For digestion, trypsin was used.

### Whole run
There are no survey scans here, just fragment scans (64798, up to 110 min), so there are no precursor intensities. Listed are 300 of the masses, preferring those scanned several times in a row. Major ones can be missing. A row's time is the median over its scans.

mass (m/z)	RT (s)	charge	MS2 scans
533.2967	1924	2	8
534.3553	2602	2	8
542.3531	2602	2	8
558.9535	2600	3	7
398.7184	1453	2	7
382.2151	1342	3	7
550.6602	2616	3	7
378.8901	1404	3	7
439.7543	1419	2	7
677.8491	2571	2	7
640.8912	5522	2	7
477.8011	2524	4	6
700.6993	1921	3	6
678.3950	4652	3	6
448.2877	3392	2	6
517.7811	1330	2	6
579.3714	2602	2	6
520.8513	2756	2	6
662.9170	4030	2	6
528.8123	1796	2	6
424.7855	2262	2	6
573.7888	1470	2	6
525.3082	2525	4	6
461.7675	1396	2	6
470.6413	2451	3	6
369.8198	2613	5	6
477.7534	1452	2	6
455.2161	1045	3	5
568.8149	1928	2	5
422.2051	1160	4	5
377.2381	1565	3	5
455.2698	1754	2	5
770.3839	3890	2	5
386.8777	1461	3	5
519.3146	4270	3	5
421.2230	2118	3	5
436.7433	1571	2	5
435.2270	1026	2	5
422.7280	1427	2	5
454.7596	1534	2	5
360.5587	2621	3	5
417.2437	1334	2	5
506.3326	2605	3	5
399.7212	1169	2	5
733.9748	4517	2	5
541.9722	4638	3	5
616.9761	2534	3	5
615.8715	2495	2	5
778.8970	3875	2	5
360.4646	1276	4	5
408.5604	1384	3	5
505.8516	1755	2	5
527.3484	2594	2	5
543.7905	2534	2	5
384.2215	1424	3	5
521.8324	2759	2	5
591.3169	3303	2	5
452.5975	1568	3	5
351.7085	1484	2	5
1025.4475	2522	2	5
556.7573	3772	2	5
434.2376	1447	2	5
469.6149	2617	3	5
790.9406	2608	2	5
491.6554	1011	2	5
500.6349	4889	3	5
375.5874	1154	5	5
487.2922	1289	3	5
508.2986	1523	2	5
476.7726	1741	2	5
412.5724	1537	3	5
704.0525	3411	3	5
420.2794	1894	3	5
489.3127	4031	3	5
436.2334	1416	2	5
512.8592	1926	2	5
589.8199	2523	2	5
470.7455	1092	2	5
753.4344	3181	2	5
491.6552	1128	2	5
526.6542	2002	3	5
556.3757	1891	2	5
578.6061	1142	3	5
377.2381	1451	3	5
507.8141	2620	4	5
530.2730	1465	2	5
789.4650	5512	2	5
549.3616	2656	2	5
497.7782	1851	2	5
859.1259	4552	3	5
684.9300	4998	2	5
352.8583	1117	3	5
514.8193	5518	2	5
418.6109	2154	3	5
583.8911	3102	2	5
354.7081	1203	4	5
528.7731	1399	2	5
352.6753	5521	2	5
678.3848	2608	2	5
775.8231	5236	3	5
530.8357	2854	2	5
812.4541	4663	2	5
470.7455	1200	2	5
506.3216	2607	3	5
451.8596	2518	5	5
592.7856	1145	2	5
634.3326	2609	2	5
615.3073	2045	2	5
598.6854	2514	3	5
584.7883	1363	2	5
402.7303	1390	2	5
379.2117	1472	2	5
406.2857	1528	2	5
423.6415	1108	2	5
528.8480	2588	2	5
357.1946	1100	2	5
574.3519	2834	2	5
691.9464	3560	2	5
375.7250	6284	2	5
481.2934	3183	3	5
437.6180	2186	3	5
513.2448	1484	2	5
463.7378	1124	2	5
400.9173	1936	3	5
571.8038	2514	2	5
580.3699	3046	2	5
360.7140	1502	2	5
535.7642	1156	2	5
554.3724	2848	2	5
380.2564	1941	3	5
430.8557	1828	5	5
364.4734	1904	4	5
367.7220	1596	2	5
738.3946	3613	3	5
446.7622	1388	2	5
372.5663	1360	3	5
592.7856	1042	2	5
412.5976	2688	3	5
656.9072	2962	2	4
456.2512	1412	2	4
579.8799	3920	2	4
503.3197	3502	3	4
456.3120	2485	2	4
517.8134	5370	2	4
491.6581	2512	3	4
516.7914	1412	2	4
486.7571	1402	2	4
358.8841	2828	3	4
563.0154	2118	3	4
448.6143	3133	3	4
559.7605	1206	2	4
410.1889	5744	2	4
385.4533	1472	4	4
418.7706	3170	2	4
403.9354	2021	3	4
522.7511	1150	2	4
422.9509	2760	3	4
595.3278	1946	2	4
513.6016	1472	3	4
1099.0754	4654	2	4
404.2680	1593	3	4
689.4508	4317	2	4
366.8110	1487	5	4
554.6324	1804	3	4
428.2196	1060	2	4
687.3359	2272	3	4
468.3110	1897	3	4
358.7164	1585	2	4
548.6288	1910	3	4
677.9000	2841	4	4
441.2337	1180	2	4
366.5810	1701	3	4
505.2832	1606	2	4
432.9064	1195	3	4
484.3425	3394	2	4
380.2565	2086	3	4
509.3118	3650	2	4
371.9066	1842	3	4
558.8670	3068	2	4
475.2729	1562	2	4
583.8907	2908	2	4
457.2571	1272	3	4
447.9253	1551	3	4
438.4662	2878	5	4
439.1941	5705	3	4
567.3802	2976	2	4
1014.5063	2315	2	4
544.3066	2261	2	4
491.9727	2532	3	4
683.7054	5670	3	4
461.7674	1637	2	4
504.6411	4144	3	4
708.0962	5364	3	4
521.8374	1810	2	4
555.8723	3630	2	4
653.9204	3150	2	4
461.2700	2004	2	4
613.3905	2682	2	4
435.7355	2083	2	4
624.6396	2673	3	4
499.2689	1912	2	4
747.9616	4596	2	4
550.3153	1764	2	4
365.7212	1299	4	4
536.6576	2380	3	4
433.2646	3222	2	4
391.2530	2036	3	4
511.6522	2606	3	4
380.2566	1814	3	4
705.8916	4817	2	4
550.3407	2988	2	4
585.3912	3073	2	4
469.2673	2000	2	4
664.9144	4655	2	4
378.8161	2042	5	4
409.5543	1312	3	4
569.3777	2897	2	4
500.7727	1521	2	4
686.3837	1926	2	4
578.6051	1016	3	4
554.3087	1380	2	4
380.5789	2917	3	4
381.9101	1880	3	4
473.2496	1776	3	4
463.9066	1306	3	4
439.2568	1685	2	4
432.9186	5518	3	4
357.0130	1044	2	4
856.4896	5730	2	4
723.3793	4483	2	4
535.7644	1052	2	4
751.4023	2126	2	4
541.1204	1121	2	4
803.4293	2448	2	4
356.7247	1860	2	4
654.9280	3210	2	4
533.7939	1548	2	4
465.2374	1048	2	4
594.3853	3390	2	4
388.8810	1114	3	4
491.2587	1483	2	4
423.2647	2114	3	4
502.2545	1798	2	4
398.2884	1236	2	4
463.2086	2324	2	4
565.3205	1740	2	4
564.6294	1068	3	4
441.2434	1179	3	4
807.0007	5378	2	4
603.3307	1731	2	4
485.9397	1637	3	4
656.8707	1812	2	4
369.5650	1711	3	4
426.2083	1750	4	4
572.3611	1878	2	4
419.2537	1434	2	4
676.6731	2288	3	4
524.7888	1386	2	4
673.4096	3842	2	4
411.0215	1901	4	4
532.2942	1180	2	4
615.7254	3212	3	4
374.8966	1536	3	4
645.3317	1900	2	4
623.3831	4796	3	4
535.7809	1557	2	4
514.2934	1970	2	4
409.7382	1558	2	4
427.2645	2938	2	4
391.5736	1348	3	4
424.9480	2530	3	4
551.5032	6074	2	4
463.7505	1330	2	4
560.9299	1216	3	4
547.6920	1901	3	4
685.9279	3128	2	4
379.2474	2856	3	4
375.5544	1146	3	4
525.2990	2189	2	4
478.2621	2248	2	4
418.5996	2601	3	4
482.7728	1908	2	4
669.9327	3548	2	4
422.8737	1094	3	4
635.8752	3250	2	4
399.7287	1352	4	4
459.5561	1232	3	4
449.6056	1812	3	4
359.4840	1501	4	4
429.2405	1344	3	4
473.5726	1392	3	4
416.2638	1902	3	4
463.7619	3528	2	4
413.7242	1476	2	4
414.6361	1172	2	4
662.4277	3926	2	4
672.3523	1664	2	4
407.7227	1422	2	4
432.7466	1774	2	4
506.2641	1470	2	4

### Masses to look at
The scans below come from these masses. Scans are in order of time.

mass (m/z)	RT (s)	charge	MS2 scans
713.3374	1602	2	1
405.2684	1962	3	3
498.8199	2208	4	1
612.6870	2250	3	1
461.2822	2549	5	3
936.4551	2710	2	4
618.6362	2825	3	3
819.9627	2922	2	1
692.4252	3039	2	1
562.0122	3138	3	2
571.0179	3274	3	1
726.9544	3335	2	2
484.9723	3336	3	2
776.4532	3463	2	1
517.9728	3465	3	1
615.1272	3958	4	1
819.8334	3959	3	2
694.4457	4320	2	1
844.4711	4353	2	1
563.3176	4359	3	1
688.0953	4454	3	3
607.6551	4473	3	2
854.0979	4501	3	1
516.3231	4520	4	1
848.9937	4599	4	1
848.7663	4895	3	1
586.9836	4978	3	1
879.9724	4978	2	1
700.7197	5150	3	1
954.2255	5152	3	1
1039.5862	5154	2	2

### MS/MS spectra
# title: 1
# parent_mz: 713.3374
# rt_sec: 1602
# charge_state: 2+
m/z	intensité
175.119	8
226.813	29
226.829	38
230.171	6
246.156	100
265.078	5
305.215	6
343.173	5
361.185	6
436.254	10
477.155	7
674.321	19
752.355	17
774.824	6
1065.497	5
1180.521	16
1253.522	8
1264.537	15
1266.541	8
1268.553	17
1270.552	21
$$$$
Fragment ions: 175.119: y1, 246.156: y2, 361.185: y3, 674.321: y6, 436.254: b1, 752.355: b4, 1065.497: b7, 1180.521: b8, 343.173: y3-H2O, 305.215: whole tag
Peptide call: (tmtpro)-MNSDNAQN(deam)AR [confident, 99%]

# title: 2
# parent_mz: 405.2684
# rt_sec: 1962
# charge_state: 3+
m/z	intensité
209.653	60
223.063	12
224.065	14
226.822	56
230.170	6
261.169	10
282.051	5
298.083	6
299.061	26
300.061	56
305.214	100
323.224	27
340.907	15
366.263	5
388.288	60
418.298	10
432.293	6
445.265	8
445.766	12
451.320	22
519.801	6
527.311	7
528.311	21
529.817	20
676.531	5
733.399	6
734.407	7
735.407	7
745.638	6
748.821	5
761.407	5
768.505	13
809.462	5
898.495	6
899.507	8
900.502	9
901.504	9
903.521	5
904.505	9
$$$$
Fragment ions: nothing assigned
Peptide call: no peptide assigned

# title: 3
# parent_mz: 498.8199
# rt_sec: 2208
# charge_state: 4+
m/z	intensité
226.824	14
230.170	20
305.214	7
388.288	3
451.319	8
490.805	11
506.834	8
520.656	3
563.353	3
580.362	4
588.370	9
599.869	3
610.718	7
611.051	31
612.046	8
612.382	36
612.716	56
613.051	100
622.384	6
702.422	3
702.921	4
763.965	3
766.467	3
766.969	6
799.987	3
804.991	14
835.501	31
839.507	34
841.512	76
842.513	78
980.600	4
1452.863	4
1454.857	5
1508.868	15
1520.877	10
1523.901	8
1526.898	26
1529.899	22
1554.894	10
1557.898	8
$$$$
Fragment ions: 451.319: y1, 580.362: y2, 506.834: y3^2, 599.869: y5^2, 980.600: b4, 490.805: b4^2, 305.214: whole tag
Peptide call: (tmtpro)-GK(tmtpro)ADK(tmtpro)EK(tmtpro) [fairly confident, 90%]

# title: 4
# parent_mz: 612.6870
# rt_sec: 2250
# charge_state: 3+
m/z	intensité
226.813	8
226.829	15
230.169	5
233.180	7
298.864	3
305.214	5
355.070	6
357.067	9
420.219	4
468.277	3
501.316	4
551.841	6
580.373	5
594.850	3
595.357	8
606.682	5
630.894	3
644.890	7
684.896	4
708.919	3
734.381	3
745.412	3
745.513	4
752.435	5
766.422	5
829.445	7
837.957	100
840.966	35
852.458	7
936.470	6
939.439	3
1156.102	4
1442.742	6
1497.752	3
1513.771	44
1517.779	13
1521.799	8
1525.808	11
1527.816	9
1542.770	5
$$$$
Fragment ions: 420.219: y4, 734.381: y7, 936.470: y9, 684.896: y10^2, 468.277: b1, 501.316: b3^2, 551.841: b4^2, 595.357: b5^2, 644.890: b6^2, 708.919: b7^2, 752.435: b8^2, 606.682: p-H2O^3, 305.214: whole tag
Peptide call: (tmtpro)-YK(tmtpro)TTSVQSASR [fairly confident, 90%]

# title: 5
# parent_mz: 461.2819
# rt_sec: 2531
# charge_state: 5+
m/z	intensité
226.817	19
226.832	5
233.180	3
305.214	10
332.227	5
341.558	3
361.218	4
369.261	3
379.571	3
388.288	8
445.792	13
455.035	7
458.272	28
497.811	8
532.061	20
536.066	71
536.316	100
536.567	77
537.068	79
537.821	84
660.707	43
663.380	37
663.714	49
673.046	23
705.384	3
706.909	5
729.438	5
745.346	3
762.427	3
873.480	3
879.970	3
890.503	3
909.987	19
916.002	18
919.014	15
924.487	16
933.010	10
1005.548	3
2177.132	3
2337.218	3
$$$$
Fragment ions: 361.218: y3, 458.272: y4, 445.792: y5^2, 705.384: y9^2, 369.261: b1^2, 341.558: b3^3, 379.571: b4^3, 706.909: b6^2, 305.214: whole tag
Peptide call: (tmtpro)-K(tmtpro)RENFEK(tmtpro)PSVR [fairly confident, 90%]

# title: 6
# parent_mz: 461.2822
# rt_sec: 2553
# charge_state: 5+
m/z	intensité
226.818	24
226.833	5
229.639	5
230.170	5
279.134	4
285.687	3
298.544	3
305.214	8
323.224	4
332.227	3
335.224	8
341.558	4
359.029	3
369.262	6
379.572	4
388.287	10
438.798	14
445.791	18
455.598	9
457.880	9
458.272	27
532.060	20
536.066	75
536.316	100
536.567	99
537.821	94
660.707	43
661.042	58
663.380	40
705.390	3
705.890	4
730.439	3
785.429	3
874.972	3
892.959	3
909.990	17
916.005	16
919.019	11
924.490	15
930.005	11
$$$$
Same precursor as scan 5 and at about the same time. Recurring here: that scan's b1^2, b3^3, b4^3, y4, y5^2 and y9^2.
Fragment ions: 458.272: y4, 229.639: y4^2, 445.791: y5^2, 705.390: y9^2, 369.262: b1^2, 298.544: b2^3, 341.558: b3^3, 379.572: b4^3, 438.798: b2-NH3^2, 457.880: p-NH3^5, 305.214: whole tag, 705.890: y9^2 iso1
Peptide call: (tmtpro)-K(tmtpro)RENFEK(tmtpro)PSVR [tentative, 55%]

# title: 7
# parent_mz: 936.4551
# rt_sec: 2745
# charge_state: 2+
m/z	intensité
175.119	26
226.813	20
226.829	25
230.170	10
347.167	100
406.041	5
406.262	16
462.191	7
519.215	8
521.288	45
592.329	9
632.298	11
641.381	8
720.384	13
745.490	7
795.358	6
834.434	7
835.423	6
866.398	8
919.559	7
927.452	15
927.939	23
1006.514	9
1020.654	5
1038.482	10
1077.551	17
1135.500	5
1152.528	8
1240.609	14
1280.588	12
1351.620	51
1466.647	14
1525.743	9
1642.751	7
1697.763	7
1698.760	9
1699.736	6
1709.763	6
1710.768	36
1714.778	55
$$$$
Fragment ions: 175.119: y1, 347.167: y3, 462.191: y4, 519.215: y5, 632.298: y6, 795.358: y7, 866.398: y8, 1038.482: y10, 1152.528: y11, 1280.588: y12, 1351.620: y13, 1466.647: y14, 406.262: b1, 521.288: b2, 592.329: b3, 720.384: b4, 834.434: b5, 1006.514: b7, 1077.551: b8, 1240.609: b9, 1525.743: b12, 1135.500: y11-NH3, 927.452: p-H2O^2, 927.939: p-NH3^2
Peptide call: (tmtpro)-TDAQNTAAYIGN(deam)GDR [confident, 99%]

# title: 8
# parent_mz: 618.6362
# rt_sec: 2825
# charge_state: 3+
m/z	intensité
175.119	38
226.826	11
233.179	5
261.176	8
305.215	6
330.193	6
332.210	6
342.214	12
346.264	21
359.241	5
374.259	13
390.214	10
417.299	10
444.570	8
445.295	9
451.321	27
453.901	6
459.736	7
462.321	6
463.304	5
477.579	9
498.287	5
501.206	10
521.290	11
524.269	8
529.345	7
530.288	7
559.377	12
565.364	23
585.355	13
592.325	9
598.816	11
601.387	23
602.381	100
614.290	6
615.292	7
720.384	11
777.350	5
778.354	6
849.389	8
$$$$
Against scan 7, this peptide measures about 18.01 Da lighter. Shared peaks include scan 7's b2, b3, b4 and y1. Shifted by that mass: that scan's y5 to 501.206, y6 to 614.290, y7 to 777.350.
Fragment ions: 175.119: y1, 501.206: y5, 614.290: y6, 777.350: y7, 521.290: b2, 592.325: b3, 720.384: b4, 305.215: whole tag
Peptide call: (tmtpro)-TDAQNTAAYIGN(-nh3)GDR [leaning, 65%]

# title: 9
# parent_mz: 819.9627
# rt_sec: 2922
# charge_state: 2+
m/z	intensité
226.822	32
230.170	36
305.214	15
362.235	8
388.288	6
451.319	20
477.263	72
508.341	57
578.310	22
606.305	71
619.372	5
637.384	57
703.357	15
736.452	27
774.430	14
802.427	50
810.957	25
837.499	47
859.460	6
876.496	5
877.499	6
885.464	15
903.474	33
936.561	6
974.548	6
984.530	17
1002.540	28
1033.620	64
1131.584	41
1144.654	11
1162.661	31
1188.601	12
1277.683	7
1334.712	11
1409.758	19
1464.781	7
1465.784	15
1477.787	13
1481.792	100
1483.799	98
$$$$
Fragment ions: 451.319: y1, 508.341: y2, 637.384: y3, 736.452: y4, 837.499: y5, 936.561: y6, 1033.620: y7, 1162.661: y8, 1277.683: y9, 362.235: b1, 477.263: b2, 606.305: b3, 703.357: b4, 802.427: b5, 903.474: b6, 1002.540: b7, 1131.584: b8, 1188.601: b9, 619.372: y3-H2O, 1144.654: y8-H2O, 885.464: b6-H2O, 984.530: b7-H2O, 578.310: a3, 774.430: a5, 974.548: a7, 810.957: p-H2O^2, 305.214: whole tag
Peptide call: (tmtpro)-GDEPVTVEGK(tmtpro) [confident, 99%]

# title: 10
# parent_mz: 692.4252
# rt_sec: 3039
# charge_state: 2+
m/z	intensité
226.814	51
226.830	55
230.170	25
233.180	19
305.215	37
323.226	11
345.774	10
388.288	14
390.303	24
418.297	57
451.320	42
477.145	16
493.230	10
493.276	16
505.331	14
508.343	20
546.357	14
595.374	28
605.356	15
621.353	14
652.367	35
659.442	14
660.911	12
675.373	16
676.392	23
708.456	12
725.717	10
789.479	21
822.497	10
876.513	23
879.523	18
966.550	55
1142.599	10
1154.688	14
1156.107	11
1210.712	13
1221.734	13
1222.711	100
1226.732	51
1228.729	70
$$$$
Fragment ions: 451.320: y1, 508.343: y2, 595.374: y3, 708.456: y4, 822.497: y5, 879.523: y6, 966.550: y7, 418.297: b1, 505.331: b2, 676.392: b4, 789.479: b5, 876.513: b6, 390.303: a1, 305.215: whole tag
Peptide call: (tmtpro)-ISGNISGK(tmtpro) [confident, 99%]

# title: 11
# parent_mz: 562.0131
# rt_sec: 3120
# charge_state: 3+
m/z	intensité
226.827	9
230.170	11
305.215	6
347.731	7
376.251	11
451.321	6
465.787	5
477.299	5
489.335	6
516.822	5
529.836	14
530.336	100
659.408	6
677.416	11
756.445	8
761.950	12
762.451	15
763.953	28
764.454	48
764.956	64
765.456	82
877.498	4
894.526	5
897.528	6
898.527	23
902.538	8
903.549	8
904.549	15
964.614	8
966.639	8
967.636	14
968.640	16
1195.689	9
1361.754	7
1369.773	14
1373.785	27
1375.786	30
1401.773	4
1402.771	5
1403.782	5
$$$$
Fragment ions: 347.731: y3^2, 894.526: y5, 1195.689: y8, 376.251: b1, 489.335: b2, 677.416: b4, 877.498: y5-NH3, 659.408: b4-H2O, 305.215: whole tag
Peptide call: (tmtpro)-AISTIAESK(tmtpro)R [fairly confident, 90%]

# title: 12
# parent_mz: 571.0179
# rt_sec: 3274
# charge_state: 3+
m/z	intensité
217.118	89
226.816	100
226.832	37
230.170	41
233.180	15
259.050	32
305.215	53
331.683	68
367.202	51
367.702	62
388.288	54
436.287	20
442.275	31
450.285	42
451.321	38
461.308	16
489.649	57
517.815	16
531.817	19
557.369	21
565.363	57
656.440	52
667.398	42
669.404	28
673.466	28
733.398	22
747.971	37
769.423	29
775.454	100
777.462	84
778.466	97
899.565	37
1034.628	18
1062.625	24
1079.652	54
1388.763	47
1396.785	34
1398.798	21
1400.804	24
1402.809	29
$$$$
Fragment ions: 217.118: y2, 673.466: b3, 899.565: b5, 450.285: b5^2, 1062.625: b6, 531.817: b6^2, 747.971: b7^2, 557.369: b2-NH3, 656.440: b3-NH3, 1034.628: a6, 305.215: whole tag
Peptide call: (tmtpro)-RLVPEYK(tmtpro)PT [confident, 99%]

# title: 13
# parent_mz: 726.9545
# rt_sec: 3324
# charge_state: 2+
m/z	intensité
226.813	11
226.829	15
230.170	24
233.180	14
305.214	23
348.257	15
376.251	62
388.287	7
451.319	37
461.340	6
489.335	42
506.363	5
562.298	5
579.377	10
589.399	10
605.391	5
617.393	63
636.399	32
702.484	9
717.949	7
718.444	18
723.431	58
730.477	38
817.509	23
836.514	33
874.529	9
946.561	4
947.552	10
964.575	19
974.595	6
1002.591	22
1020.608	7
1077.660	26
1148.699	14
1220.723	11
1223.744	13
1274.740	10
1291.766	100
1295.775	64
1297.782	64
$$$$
Fragment ions: 451.319: y1, 579.377: y2, 636.399: y3, 723.431: y4, 836.514: y5, 964.575: y6, 1077.660: y7, 376.251: b1, 489.335: b2, 617.393: b3, 730.477: b4, 817.509: b5, 874.529: b6, 1002.591: b7, 946.561: y6-H2O, 947.552: y6-NH3, 348.257: a1, 461.340: a2, 589.399: a3, 702.484: a4, 974.595: a7, 717.949: p-H2O^2, 718.444: p-NH3^2, 305.214: whole tag
Peptide call: (tmtpro)-ALQLSGQK(tmtpro) [confident, 99%]

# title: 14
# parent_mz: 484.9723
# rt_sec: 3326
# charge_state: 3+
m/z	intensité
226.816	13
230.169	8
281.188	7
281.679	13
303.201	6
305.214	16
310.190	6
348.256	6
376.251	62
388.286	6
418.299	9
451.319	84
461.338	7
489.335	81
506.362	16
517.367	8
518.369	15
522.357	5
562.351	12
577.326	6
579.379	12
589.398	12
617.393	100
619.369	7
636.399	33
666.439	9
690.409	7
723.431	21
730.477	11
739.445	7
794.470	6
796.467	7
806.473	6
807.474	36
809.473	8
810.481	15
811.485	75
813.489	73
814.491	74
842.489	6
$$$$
The same neutral mass as scan 13, in a different charge state and at about the same time. Shared peaks include that scan's b1, b2, b3, b4, y1, y2, y3 and y4.
Fragment ions: 451.319: y1, 579.379: y2, 636.399: y3, 723.431: y4, 376.251: b1, 489.335: b2, 617.393: b3, 730.477: b4, 562.351: y2-NH3, 281.679: y2-NH3^2, 619.369: y3-NH3, 310.190: y3-NH3^2, 348.256: a1, 461.338: a2, 589.398: a3, 305.214: whole tag
Peptide call: (tmtpro)-ALQLSGQK(tmtpro) [confident, 99%]

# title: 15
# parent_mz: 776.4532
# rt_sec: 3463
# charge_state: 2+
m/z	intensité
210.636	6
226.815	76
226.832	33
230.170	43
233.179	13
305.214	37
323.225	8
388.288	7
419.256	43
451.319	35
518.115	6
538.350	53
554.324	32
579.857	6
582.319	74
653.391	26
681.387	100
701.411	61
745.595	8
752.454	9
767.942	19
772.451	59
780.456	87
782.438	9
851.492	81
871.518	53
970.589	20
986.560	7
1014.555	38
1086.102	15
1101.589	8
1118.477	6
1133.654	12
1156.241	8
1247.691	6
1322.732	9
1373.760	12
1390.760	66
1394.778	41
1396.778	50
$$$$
Fragment ions: 451.319: y1, 538.350: y2, 701.411: y3, 772.451: y4, 871.518: y5, 970.589: y6, 1133.654: y7, 419.256: b1, 582.319: b2, 681.387: b3, 780.456: b4, 851.492: b5, 1014.555: b6, 1101.589: b7, 554.324: a2, 653.391: a3, 986.560: a6, 767.942: p-NH3^2, 305.214: whole tag
Peptide call: (tmtpro)-NYVVAYSK(tmtpro) [confident, 99%]

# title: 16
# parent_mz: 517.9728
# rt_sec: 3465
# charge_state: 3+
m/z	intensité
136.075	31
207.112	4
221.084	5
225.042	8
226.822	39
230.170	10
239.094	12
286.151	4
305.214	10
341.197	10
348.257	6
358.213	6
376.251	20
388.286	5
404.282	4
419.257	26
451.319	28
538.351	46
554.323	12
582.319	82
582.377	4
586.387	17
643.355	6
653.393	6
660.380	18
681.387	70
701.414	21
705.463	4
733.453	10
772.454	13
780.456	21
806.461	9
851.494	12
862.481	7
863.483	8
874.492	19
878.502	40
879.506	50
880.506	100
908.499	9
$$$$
Same neutral mass as scan 15, at another charge and at about the same time. Shared peaks include that scan's b2, b3, b4, b5, y1, y2, y3 and y4.
Fragment ions: 451.319: y1, 538.351: y2, 701.414: y3, 772.454: y4, 419.257: b1, 582.319: b2, 681.387: b3, 780.456: b4, 851.494: b5, 554.323: a2, 653.393: a3, 136.075: Y immonium, 305.214: whole tag
Peptide call: (tmtpro)-NYVVAYSK(tmtpro) [confident, 99%]

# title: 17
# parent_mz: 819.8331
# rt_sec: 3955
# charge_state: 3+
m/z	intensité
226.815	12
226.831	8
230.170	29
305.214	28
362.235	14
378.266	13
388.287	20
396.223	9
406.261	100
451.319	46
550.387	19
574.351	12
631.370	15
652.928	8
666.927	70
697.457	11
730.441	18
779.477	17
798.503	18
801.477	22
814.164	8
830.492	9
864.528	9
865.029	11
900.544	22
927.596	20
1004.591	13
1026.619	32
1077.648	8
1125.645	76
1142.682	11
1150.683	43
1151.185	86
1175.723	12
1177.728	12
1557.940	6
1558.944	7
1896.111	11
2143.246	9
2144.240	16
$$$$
Fragment ions: 451.319: y1, 550.387: y2, 697.457: y3, 798.503: y4, 1125.645: y7, 1557.940: y8, 779.477: y8^2, 864.528: y10^2, 1026.619: y14^2, 406.261: b1, 574.351: b3, 631.370: b4, 730.441: b5, 801.477: b6, 900.544: b7, 666.927: b8^2, 830.492: b11^2, 378.266: a1, 814.164: p-NH3^3, 396.223: internal PAGVA, 305.214: whole tag, 865.029: y10^2 iso1, 1558.944: y8 iso1
Peptide call: (tmtpro)-TPAGVAVK(tmtpro)PTETFVK(tmtpro) [confident, 99%]

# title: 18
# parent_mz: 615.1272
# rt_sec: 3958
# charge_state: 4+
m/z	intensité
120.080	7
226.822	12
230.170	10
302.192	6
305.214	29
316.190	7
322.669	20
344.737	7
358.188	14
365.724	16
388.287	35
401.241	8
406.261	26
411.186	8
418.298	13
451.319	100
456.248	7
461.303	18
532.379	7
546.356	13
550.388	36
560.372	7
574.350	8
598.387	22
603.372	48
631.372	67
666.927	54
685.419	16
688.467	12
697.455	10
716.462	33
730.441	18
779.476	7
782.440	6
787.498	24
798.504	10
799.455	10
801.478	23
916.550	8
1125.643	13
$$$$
The same neutral mass as scan 17, in a different charge state and at about the same time. Recurring here: scan 17's b6, b8^2, y1, y2, y3, y4, y7 and y8^2.
Fragment ions: 451.319: y1, 550.388: y2, 697.455: y3, 798.504: y4, 1125.643: y7, 779.476: y8^2, 406.261: b1, 574.350: b3, 631.372: b4, 730.441: b5, 801.478: b6, 666.927: b8^2, 532.379: y2-H2O, 546.356: a3, 120.080: F immonium, 305.214: whole tag
Peptide call: (tmtpro)-TPAGVAVK(tmtpro)PTETFVK(tmtpro) [confident, 99%]

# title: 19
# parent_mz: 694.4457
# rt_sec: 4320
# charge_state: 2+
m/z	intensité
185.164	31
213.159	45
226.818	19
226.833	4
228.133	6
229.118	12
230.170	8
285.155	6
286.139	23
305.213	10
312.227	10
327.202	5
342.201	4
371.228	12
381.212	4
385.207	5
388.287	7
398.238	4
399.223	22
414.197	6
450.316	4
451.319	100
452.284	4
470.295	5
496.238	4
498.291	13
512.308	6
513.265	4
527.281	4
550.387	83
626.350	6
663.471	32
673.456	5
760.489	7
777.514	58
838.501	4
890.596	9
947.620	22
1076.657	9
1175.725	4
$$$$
Fragment ions: 451.319: y1, 550.387: y2, 663.471: y3, 777.514: y4, 890.596: y5, 947.620: y6, 1076.657: y7, 1175.725: y8, 213.159: b2, 312.227: b3, 498.291: b5, 838.501: b8, 760.489: y4-NH3, 185.164: a2, 470.295: a5, 228.133: internal IN, 229.118: internal VE, 285.155: internal GIN, 286.139: internal VEG, 327.202: internal NLV, 342.201: internal IVE, 398.238: internal GINL, 399.223: internal IVEG, 414.197: internal EGIN, 305.213: whole tag
Peptide call: VIVEGINLVK(tmtpro) [confident, 99%]

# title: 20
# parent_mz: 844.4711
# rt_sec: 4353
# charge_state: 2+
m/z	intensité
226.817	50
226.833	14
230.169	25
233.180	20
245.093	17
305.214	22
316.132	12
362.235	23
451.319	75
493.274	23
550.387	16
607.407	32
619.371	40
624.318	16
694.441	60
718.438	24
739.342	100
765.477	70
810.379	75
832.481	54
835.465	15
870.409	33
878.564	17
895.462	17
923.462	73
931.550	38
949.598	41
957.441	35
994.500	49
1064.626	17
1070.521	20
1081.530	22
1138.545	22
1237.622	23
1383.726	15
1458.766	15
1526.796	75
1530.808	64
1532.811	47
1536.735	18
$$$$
Fragment ions: 451.319: y1, 550.387: y2, 607.407: y3, 694.441: y4, 765.477: y5, 878.564: y6, 949.598: y7, 1064.626: y8, 362.235: b1, 493.274: b2, 624.318: b3, 739.342: b4, 810.379: b5, 923.462: b6, 994.500: b7, 1081.530: b8, 1138.545: b9, 1237.622: b10, 895.462: a6, 835.465: p-H2O^2, 305.214: whole tag
Peptide call: (tmtpro)-GMMDAIASGVK(tmtpro) [confident, 99%]

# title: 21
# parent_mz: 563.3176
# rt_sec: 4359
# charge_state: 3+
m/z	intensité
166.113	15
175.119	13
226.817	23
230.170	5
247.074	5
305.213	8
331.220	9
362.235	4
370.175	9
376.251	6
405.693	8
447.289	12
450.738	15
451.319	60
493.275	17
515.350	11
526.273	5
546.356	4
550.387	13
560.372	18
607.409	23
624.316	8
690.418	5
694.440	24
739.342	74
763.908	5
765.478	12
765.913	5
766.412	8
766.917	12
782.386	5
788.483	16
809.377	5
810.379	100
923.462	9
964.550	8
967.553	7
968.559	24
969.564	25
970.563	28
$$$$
The same neutral mass as scan 20, in a different charge state and at about the same time. Shared peaks include scan 20's b4, b5, b6, y1, y2, y3, y4 and y5.
Fragment ions: 451.319: y1, 550.387: y2, 607.409: y3, 694.440: y4, 765.478: y5, 362.235: b1, 493.275: b2, 624.316: b3, 739.342: b4, 810.379: b5, 923.462: b6, 782.386: a5, 247.074: internal MD, 305.213: whole tag
Peptide call: (tmtpro)-GMMDAIASGVK(tmtpro) [confident, 99%]

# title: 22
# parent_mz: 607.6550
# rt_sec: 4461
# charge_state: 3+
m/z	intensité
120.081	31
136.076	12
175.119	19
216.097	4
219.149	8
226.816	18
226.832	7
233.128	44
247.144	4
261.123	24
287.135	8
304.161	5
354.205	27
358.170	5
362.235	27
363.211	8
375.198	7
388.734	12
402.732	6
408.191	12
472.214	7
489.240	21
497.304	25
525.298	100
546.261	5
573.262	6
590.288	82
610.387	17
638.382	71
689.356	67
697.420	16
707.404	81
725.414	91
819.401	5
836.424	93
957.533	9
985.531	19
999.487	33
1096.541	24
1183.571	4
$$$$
Fragment ions: 175.119: y1, 304.161: y2, 375.198: y3, 489.240: y4, 590.288: y5, 689.356: y6, 836.424: y7, 999.487: y8, 1096.541: y9, 1183.571: y10, 362.235: b1, 525.298: b2, 638.382: b3, 725.414: b4, 985.531: b6, 287.135: y2-NH3, 358.170: y3-NH3, 472.214: y4-NH3, 573.262: y5-NH3, 819.401: y7-NH3, 707.404: b4-H2O, 497.304: a2, 610.387: a3, 697.420: a4, 957.533: a6, 216.097: internal TN, 219.149: internal FV-CO, 233.128: internal PY-CO, 247.144: internal FV, 261.123: internal PY, 408.191: internal PYF, 120.081: F immonium, 136.076: Y immonium
Peptide call: (tmtpro)-GYLSPYFVTNAER [confident, 99%]

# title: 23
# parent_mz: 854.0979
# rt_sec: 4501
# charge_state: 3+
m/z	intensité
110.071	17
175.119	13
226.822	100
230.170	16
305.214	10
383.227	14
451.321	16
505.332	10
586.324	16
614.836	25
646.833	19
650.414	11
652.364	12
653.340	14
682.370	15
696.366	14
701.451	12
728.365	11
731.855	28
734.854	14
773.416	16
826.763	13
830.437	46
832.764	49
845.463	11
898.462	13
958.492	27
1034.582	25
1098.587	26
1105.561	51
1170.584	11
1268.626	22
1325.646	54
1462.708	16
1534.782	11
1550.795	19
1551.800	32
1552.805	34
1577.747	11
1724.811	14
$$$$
Fragment ions: 175.119: y1, 773.416: y7, 830.437: y8, 958.492: y9, 1105.561: y10, 1268.626: y11, 1325.646: y12, 1462.708: y13, 731.855: y13^2, 1577.747: y14, 1724.811: y15, 505.332: b2, 652.364: b3, 1098.587: b7, 646.833: b9^2, 728.365: b10^2, 701.451: b4-CH4SO, 1034.582: b7-CH4SO, 832.764: p-CH4SO^3, 110.071: H immonium, 305.214: whole tag
Peptide call: (tmtpro)-TVM(ox)LAFDHGYFQGPTTGLER [confident, 99%]

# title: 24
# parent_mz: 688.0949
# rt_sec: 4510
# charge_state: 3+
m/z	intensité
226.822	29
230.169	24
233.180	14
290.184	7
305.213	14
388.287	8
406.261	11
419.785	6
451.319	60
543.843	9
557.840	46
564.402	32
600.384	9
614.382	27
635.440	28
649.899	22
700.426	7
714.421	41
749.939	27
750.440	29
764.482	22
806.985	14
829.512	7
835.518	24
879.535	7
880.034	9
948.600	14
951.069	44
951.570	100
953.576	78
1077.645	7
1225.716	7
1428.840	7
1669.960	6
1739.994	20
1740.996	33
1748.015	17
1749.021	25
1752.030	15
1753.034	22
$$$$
Fragment ions: 451.319: y1, 564.402: y2, 635.440: y3, 764.482: y4, 835.518: y5, 948.600: y6, 1077.645: y7, 406.261: b1, 419.785: b2^2, 557.840: b4^2, 614.382: b5^2, 649.899: b6^2, 714.421: b7^2, 749.939: b8^2, 305.213: whole tag, 750.440: b8^2 iso1
Peptide call: (tmtpro)-TK(tmtpro)FELAEALK(tmtpro) [confident, 99%]

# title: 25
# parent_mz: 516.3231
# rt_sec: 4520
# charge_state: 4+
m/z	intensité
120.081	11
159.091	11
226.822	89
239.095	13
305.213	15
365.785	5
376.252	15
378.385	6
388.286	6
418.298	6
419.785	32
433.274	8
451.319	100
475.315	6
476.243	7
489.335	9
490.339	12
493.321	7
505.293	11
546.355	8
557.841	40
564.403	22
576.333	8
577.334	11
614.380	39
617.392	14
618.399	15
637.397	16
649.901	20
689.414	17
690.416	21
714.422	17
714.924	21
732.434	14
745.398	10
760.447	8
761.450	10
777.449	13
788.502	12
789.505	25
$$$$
Same neutral mass as scan 24, in a different charge state and at about the same time. Shared peaks include scan 24's b2^2, b4^2, b5^2, b6^2, b7^2, y1 and y2.
Fragment ions: 451.319: y1, 564.403: y2, 419.785: b2^2, 493.321: b3^2, 557.841: b4^2, 614.380: b5^2, 649.901: b6^2, 714.422: b7^2, 120.081: F immonium, 305.213: whole tag, 714.924: b7^2 iso1
Peptide call: (tmtpro)-TK(tmtpro)FELAEALK(tmtpro) [confident, 99%]

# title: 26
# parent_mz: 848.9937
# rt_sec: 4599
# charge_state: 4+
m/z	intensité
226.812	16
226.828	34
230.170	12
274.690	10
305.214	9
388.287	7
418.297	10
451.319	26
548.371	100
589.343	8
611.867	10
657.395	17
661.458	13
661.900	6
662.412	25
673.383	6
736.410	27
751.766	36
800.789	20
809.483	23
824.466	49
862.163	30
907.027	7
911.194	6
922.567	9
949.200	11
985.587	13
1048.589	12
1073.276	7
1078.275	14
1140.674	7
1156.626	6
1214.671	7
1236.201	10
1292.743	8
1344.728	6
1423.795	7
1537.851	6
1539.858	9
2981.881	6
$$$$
Fragment ions: 451.319: y1, 548.371: y2, 274.690: y2^2, 662.412: y3, 809.483: y4, 922.567: y5, 1140.674: y7, 1423.795: y10, 418.297: b1, 611.867: b5^2, 985.587: b9^2, 657.395: b9^3, 751.766: b12^3, 800.789: b13^3, 1236.201: b14^2, 824.466: b14^3, 1292.743: b15^2, 862.163: b15^3, 911.194: b16^3, 949.200: b17^3, 305.214: whole tag
Peptide call: (tmtpro)-INK(tmtpro)EEVSEK(tmtpro)PADFAIFNPK(tmtpro) [confident, 99%]

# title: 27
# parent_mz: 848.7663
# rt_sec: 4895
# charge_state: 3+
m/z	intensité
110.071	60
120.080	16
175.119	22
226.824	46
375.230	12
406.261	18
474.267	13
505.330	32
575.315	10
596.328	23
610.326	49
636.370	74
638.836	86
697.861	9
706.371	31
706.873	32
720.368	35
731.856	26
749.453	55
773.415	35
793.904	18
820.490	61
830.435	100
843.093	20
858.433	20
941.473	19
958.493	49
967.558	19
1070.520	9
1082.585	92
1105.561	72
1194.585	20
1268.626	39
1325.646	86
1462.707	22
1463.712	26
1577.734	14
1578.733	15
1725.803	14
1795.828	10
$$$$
Compared with scan 23, this peptide measures about 15.99 Da lighter. Shared peaks include scan 23's y8, y9, y10, y11, y12, y13, y13^2 and y14. Moved by the same mass, divided by the ion's charge: that scan's b3 to 636.370, b7 to 1082.585, b9^2 to 638.836, b10^2 to 720.368.
Fragment ions: 175.119: y1, 474.267: y4, 575.315: y5, 773.415: y7, 830.435: y8, 958.493: y9, 1105.561: y10, 1268.626: y11, 1325.646: y12, 1462.707: y13, 731.856: y13^2, 1577.734: y14, 1795.828: y16, 406.261: b1, 505.330: b2, 636.370: b3, 749.453: b4, 820.490: b5, 967.558: b6, 1082.585: b7, 610.326: b8^2, 638.836: b9^2, 720.368: b10^2, 793.904: b11^2, 941.473: y9-NH3, 843.093: p-NH3^3, 110.071: H immonium, 120.080: F immonium, 1463.712: y13 iso1, 1578.733: y14 iso1
Peptide call: (tmtpro)-TVMLAFDHGYFQGPTTGLER [confident, 99%]

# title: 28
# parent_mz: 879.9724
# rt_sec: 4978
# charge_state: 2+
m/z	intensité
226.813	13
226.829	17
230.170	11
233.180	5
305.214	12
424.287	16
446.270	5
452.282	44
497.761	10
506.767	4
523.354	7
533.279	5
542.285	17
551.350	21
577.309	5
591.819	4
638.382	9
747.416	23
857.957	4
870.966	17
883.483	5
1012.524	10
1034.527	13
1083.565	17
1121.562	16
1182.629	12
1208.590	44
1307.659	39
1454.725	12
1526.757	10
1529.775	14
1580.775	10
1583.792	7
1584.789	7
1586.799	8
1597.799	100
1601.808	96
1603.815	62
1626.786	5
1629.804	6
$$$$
Fragment ions: 446.270: y4, 577.309: y5, 747.416: y7, 1034.527: y10, 1121.562: y11, 1208.590: y12, 1307.659: y13, 452.282: b1, 551.350: b2, 638.382: b3, 883.483: b6, 1012.524: b7, 1083.565: b8, 1182.629: b9, 424.287: a1, 523.354: a2, 870.966: p-H2O^2, 305.214: whole tag
Peptide call: (tmtpro)-FVSSGTEAVMSALR [confident, 99%]

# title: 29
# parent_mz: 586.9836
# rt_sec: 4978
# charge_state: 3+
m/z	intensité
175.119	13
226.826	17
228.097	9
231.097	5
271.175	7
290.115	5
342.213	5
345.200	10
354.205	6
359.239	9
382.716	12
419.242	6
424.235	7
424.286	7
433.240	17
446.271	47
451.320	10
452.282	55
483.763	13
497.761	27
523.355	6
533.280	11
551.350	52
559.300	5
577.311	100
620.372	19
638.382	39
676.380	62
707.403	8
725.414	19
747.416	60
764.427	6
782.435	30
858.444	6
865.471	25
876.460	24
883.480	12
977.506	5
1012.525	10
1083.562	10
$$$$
Same neutral mass as scan 28, in a different charge state and at about the same time. Shared peaks include that scan's b2, b3, b6, b7, b8, y4, y5 and y7.
Fragment ions: 175.119: y1, 359.239: y3, 446.271: y4, 577.311: y5, 676.380: y6, 747.416: y7, 876.460: y8, 977.506: y9, 452.282: b1, 551.350: b2, 638.382: b3, 725.414: b4, 782.435: b5, 883.480: b6, 1012.525: b7, 1083.562: b8, 271.175: y2-NH3, 342.213: y3-NH3, 559.300: y5-H2O, 858.444: y8-H2O, 620.372: b3-H2O, 707.403: b4-H2O, 764.427: b5-H2O, 865.471: b6-H2O, 424.286: a1, 523.355: a2, 231.097: internal TE, 290.115: internal MSA
Peptide call: (tmtpro)-FVSSGTEAVMSALR [confident, 99%]

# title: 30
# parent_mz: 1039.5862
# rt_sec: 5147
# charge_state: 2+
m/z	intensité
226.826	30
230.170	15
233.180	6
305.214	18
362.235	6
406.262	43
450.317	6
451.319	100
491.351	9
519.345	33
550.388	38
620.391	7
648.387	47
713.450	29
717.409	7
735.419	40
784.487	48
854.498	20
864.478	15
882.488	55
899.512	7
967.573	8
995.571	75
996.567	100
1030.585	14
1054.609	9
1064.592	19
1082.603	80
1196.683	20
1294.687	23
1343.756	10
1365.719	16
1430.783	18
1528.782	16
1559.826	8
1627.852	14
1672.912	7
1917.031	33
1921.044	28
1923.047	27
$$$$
Fragment ions: 451.319: y1, 550.388: y2, 713.450: y3, 784.487: y4, 899.512: y5, 996.567: y6, 1196.683: y8, 1343.756: y9, 1430.783: y10, 1559.826: y11, 1672.912: y12, 406.262: b1, 519.345: b2, 648.387: b3, 735.419: b4, 882.488: b5, 995.571: b6, 1082.603: b7, 1294.687: b9, 1365.719: b10, 1528.782: b11, 1627.852: b12, 717.409: b4-H2O, 864.478: b5-H2O, 1064.592: b7-H2O, 491.351: a2, 620.391: a3, 854.498: a5, 967.573: a6, 1054.609: a7, 1030.585: p-H2O^2, 305.214: whole tag
Peptide call: (tmtpro)-TIESFLSPDAYVK(tmtpro) [confident, 99%]

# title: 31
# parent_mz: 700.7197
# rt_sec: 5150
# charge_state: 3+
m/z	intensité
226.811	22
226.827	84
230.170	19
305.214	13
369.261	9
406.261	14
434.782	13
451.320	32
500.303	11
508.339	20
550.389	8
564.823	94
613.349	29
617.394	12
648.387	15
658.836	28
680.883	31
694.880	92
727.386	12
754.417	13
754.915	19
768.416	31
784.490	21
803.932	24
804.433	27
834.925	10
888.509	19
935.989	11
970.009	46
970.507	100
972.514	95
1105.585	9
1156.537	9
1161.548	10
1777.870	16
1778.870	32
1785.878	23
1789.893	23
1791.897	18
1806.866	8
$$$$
Fragment ions: 451.320: y1, 550.389: y2, 784.490: y4, 1105.585: y7, 406.261: b1, 648.387: b3, 305.214: whole tag
Peptide call: (tmtpro)-TIESFLSPDAYVK(tmtpro) plus a sodium ion in place of a proton (+21.982 Da), site not determined [tentative, 40%]

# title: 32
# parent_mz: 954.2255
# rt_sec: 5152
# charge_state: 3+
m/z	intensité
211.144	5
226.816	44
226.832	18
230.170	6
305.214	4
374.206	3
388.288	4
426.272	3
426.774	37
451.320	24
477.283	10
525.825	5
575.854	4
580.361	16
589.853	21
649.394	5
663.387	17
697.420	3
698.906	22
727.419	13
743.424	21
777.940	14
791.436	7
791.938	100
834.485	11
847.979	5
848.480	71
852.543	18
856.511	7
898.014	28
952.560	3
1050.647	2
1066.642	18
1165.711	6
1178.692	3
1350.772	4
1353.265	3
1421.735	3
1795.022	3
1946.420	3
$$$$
Fragment ions: 451.320: y1, 580.361: y2, 743.424: y3, 856.511: y4, 477.283: y5^2, 1066.642: y6, 1165.711: y7, 852.543: b2, 426.774: b2^2, 1050.647: b4, 525.825: b4^2, 1178.692: b5, 589.853: b5^2, 663.387: b6^2, 698.906: b7^2, 727.419: b8^2, 791.938: b9^2, 848.480: b10^2, 1795.022: b11, 898.014: b11^2, 211.144: internal LP, 374.206: internal PLY, 305.214: whole tag
Peptide call: (tmtpro)-K(tmtpro)DPTQFAGEIVLPLYEK(tmtpro) [tentative, 50%] / (tmtpro)-K(tmtpro)DPTQFAGELVLPLYEK(tmtpro) [tentative, 50%]
These differ only by I and L, which have the same mass.

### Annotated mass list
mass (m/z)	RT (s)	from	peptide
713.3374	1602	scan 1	(tmtpro)-MNSDNAQN(deam)AR
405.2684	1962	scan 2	unlabelled
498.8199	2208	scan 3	(tmtpro)-GK(tmtpro)ADK(tmtpro)EK(tmtpro)
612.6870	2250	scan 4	(tmtpro)-YK(tmtpro)TTSVQSASR
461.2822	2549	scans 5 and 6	(tmtpro)-K(tmtpro)RENFEK(tmtpro)PSVR
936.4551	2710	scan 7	(tmtpro)-TDAQNTAAYIGN(deam)GDR
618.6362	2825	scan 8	(tmtpro)-TDAQNTAAYIGN(-nh3)GDR (uncertain)
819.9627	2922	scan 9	(tmtpro)-GDEPVTVEGK(tmtpro)
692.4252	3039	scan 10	(tmtpro)-ISGNISGK(tmtpro)
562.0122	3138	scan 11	(tmtpro)-AISTIAESK(tmtpro)R
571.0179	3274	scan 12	(tmtpro)-RLVPEYK(tmtpro)PT
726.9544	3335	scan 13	(tmtpro)-ALQLSGQK(tmtpro)
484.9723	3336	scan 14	(tmtpro)-ALQLSGQK(tmtpro)
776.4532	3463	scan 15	(tmtpro)-NYVVAYSK(tmtpro)
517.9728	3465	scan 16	(tmtpro)-NYVVAYSK(tmtpro)
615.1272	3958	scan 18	(tmtpro)-TPAGVAVK(tmtpro)PTETFVK(tmtpro)
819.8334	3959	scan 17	(tmtpro)-TPAGVAVK(tmtpro)PTETFVK(tmtpro)
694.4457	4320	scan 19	VIVEGINLVK(tmtpro)
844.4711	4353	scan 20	(tmtpro)-GMMDAIASGVK(tmtpro)
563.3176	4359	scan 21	(tmtpro)-GMMDAIASGVK(tmtpro)
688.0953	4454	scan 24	(tmtpro)-TK(tmtpro)FELAEALK(tmtpro)
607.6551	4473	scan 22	(tmtpro)-GYLSPYFVTNAER
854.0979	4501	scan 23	(tmtpro)-TVM(ox)LAFDHGYFQGPTTGLER
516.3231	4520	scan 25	(tmtpro)-TK(tmtpro)FELAEALK(tmtpro)
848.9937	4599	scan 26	(tmtpro)-INK(tmtpro)EEVSEK(tmtpro)PADFAIFNPK(tmtpro)
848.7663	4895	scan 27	(tmtpro)-TVMLAFDHGYFQGPTTGLER
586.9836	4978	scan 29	(tmtpro)-FVSSGTEAVMSALR
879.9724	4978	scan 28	(tmtpro)-FVSSGTEAVMSALR
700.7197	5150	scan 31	(tmtpro)-TIESFLSPDAYVK(tmtpro) and a sodium ion in place of a proton (+21.982 Da), position not fixed by the fragments (only a guess)
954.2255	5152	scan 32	(tmtpro)-K(tmtpro)DPTQFAGEIVLPLYEK(tmtpro) (I or L uncertain)
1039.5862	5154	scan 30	(tmtpro)-TIESFLSPDAYVK(tmtpro)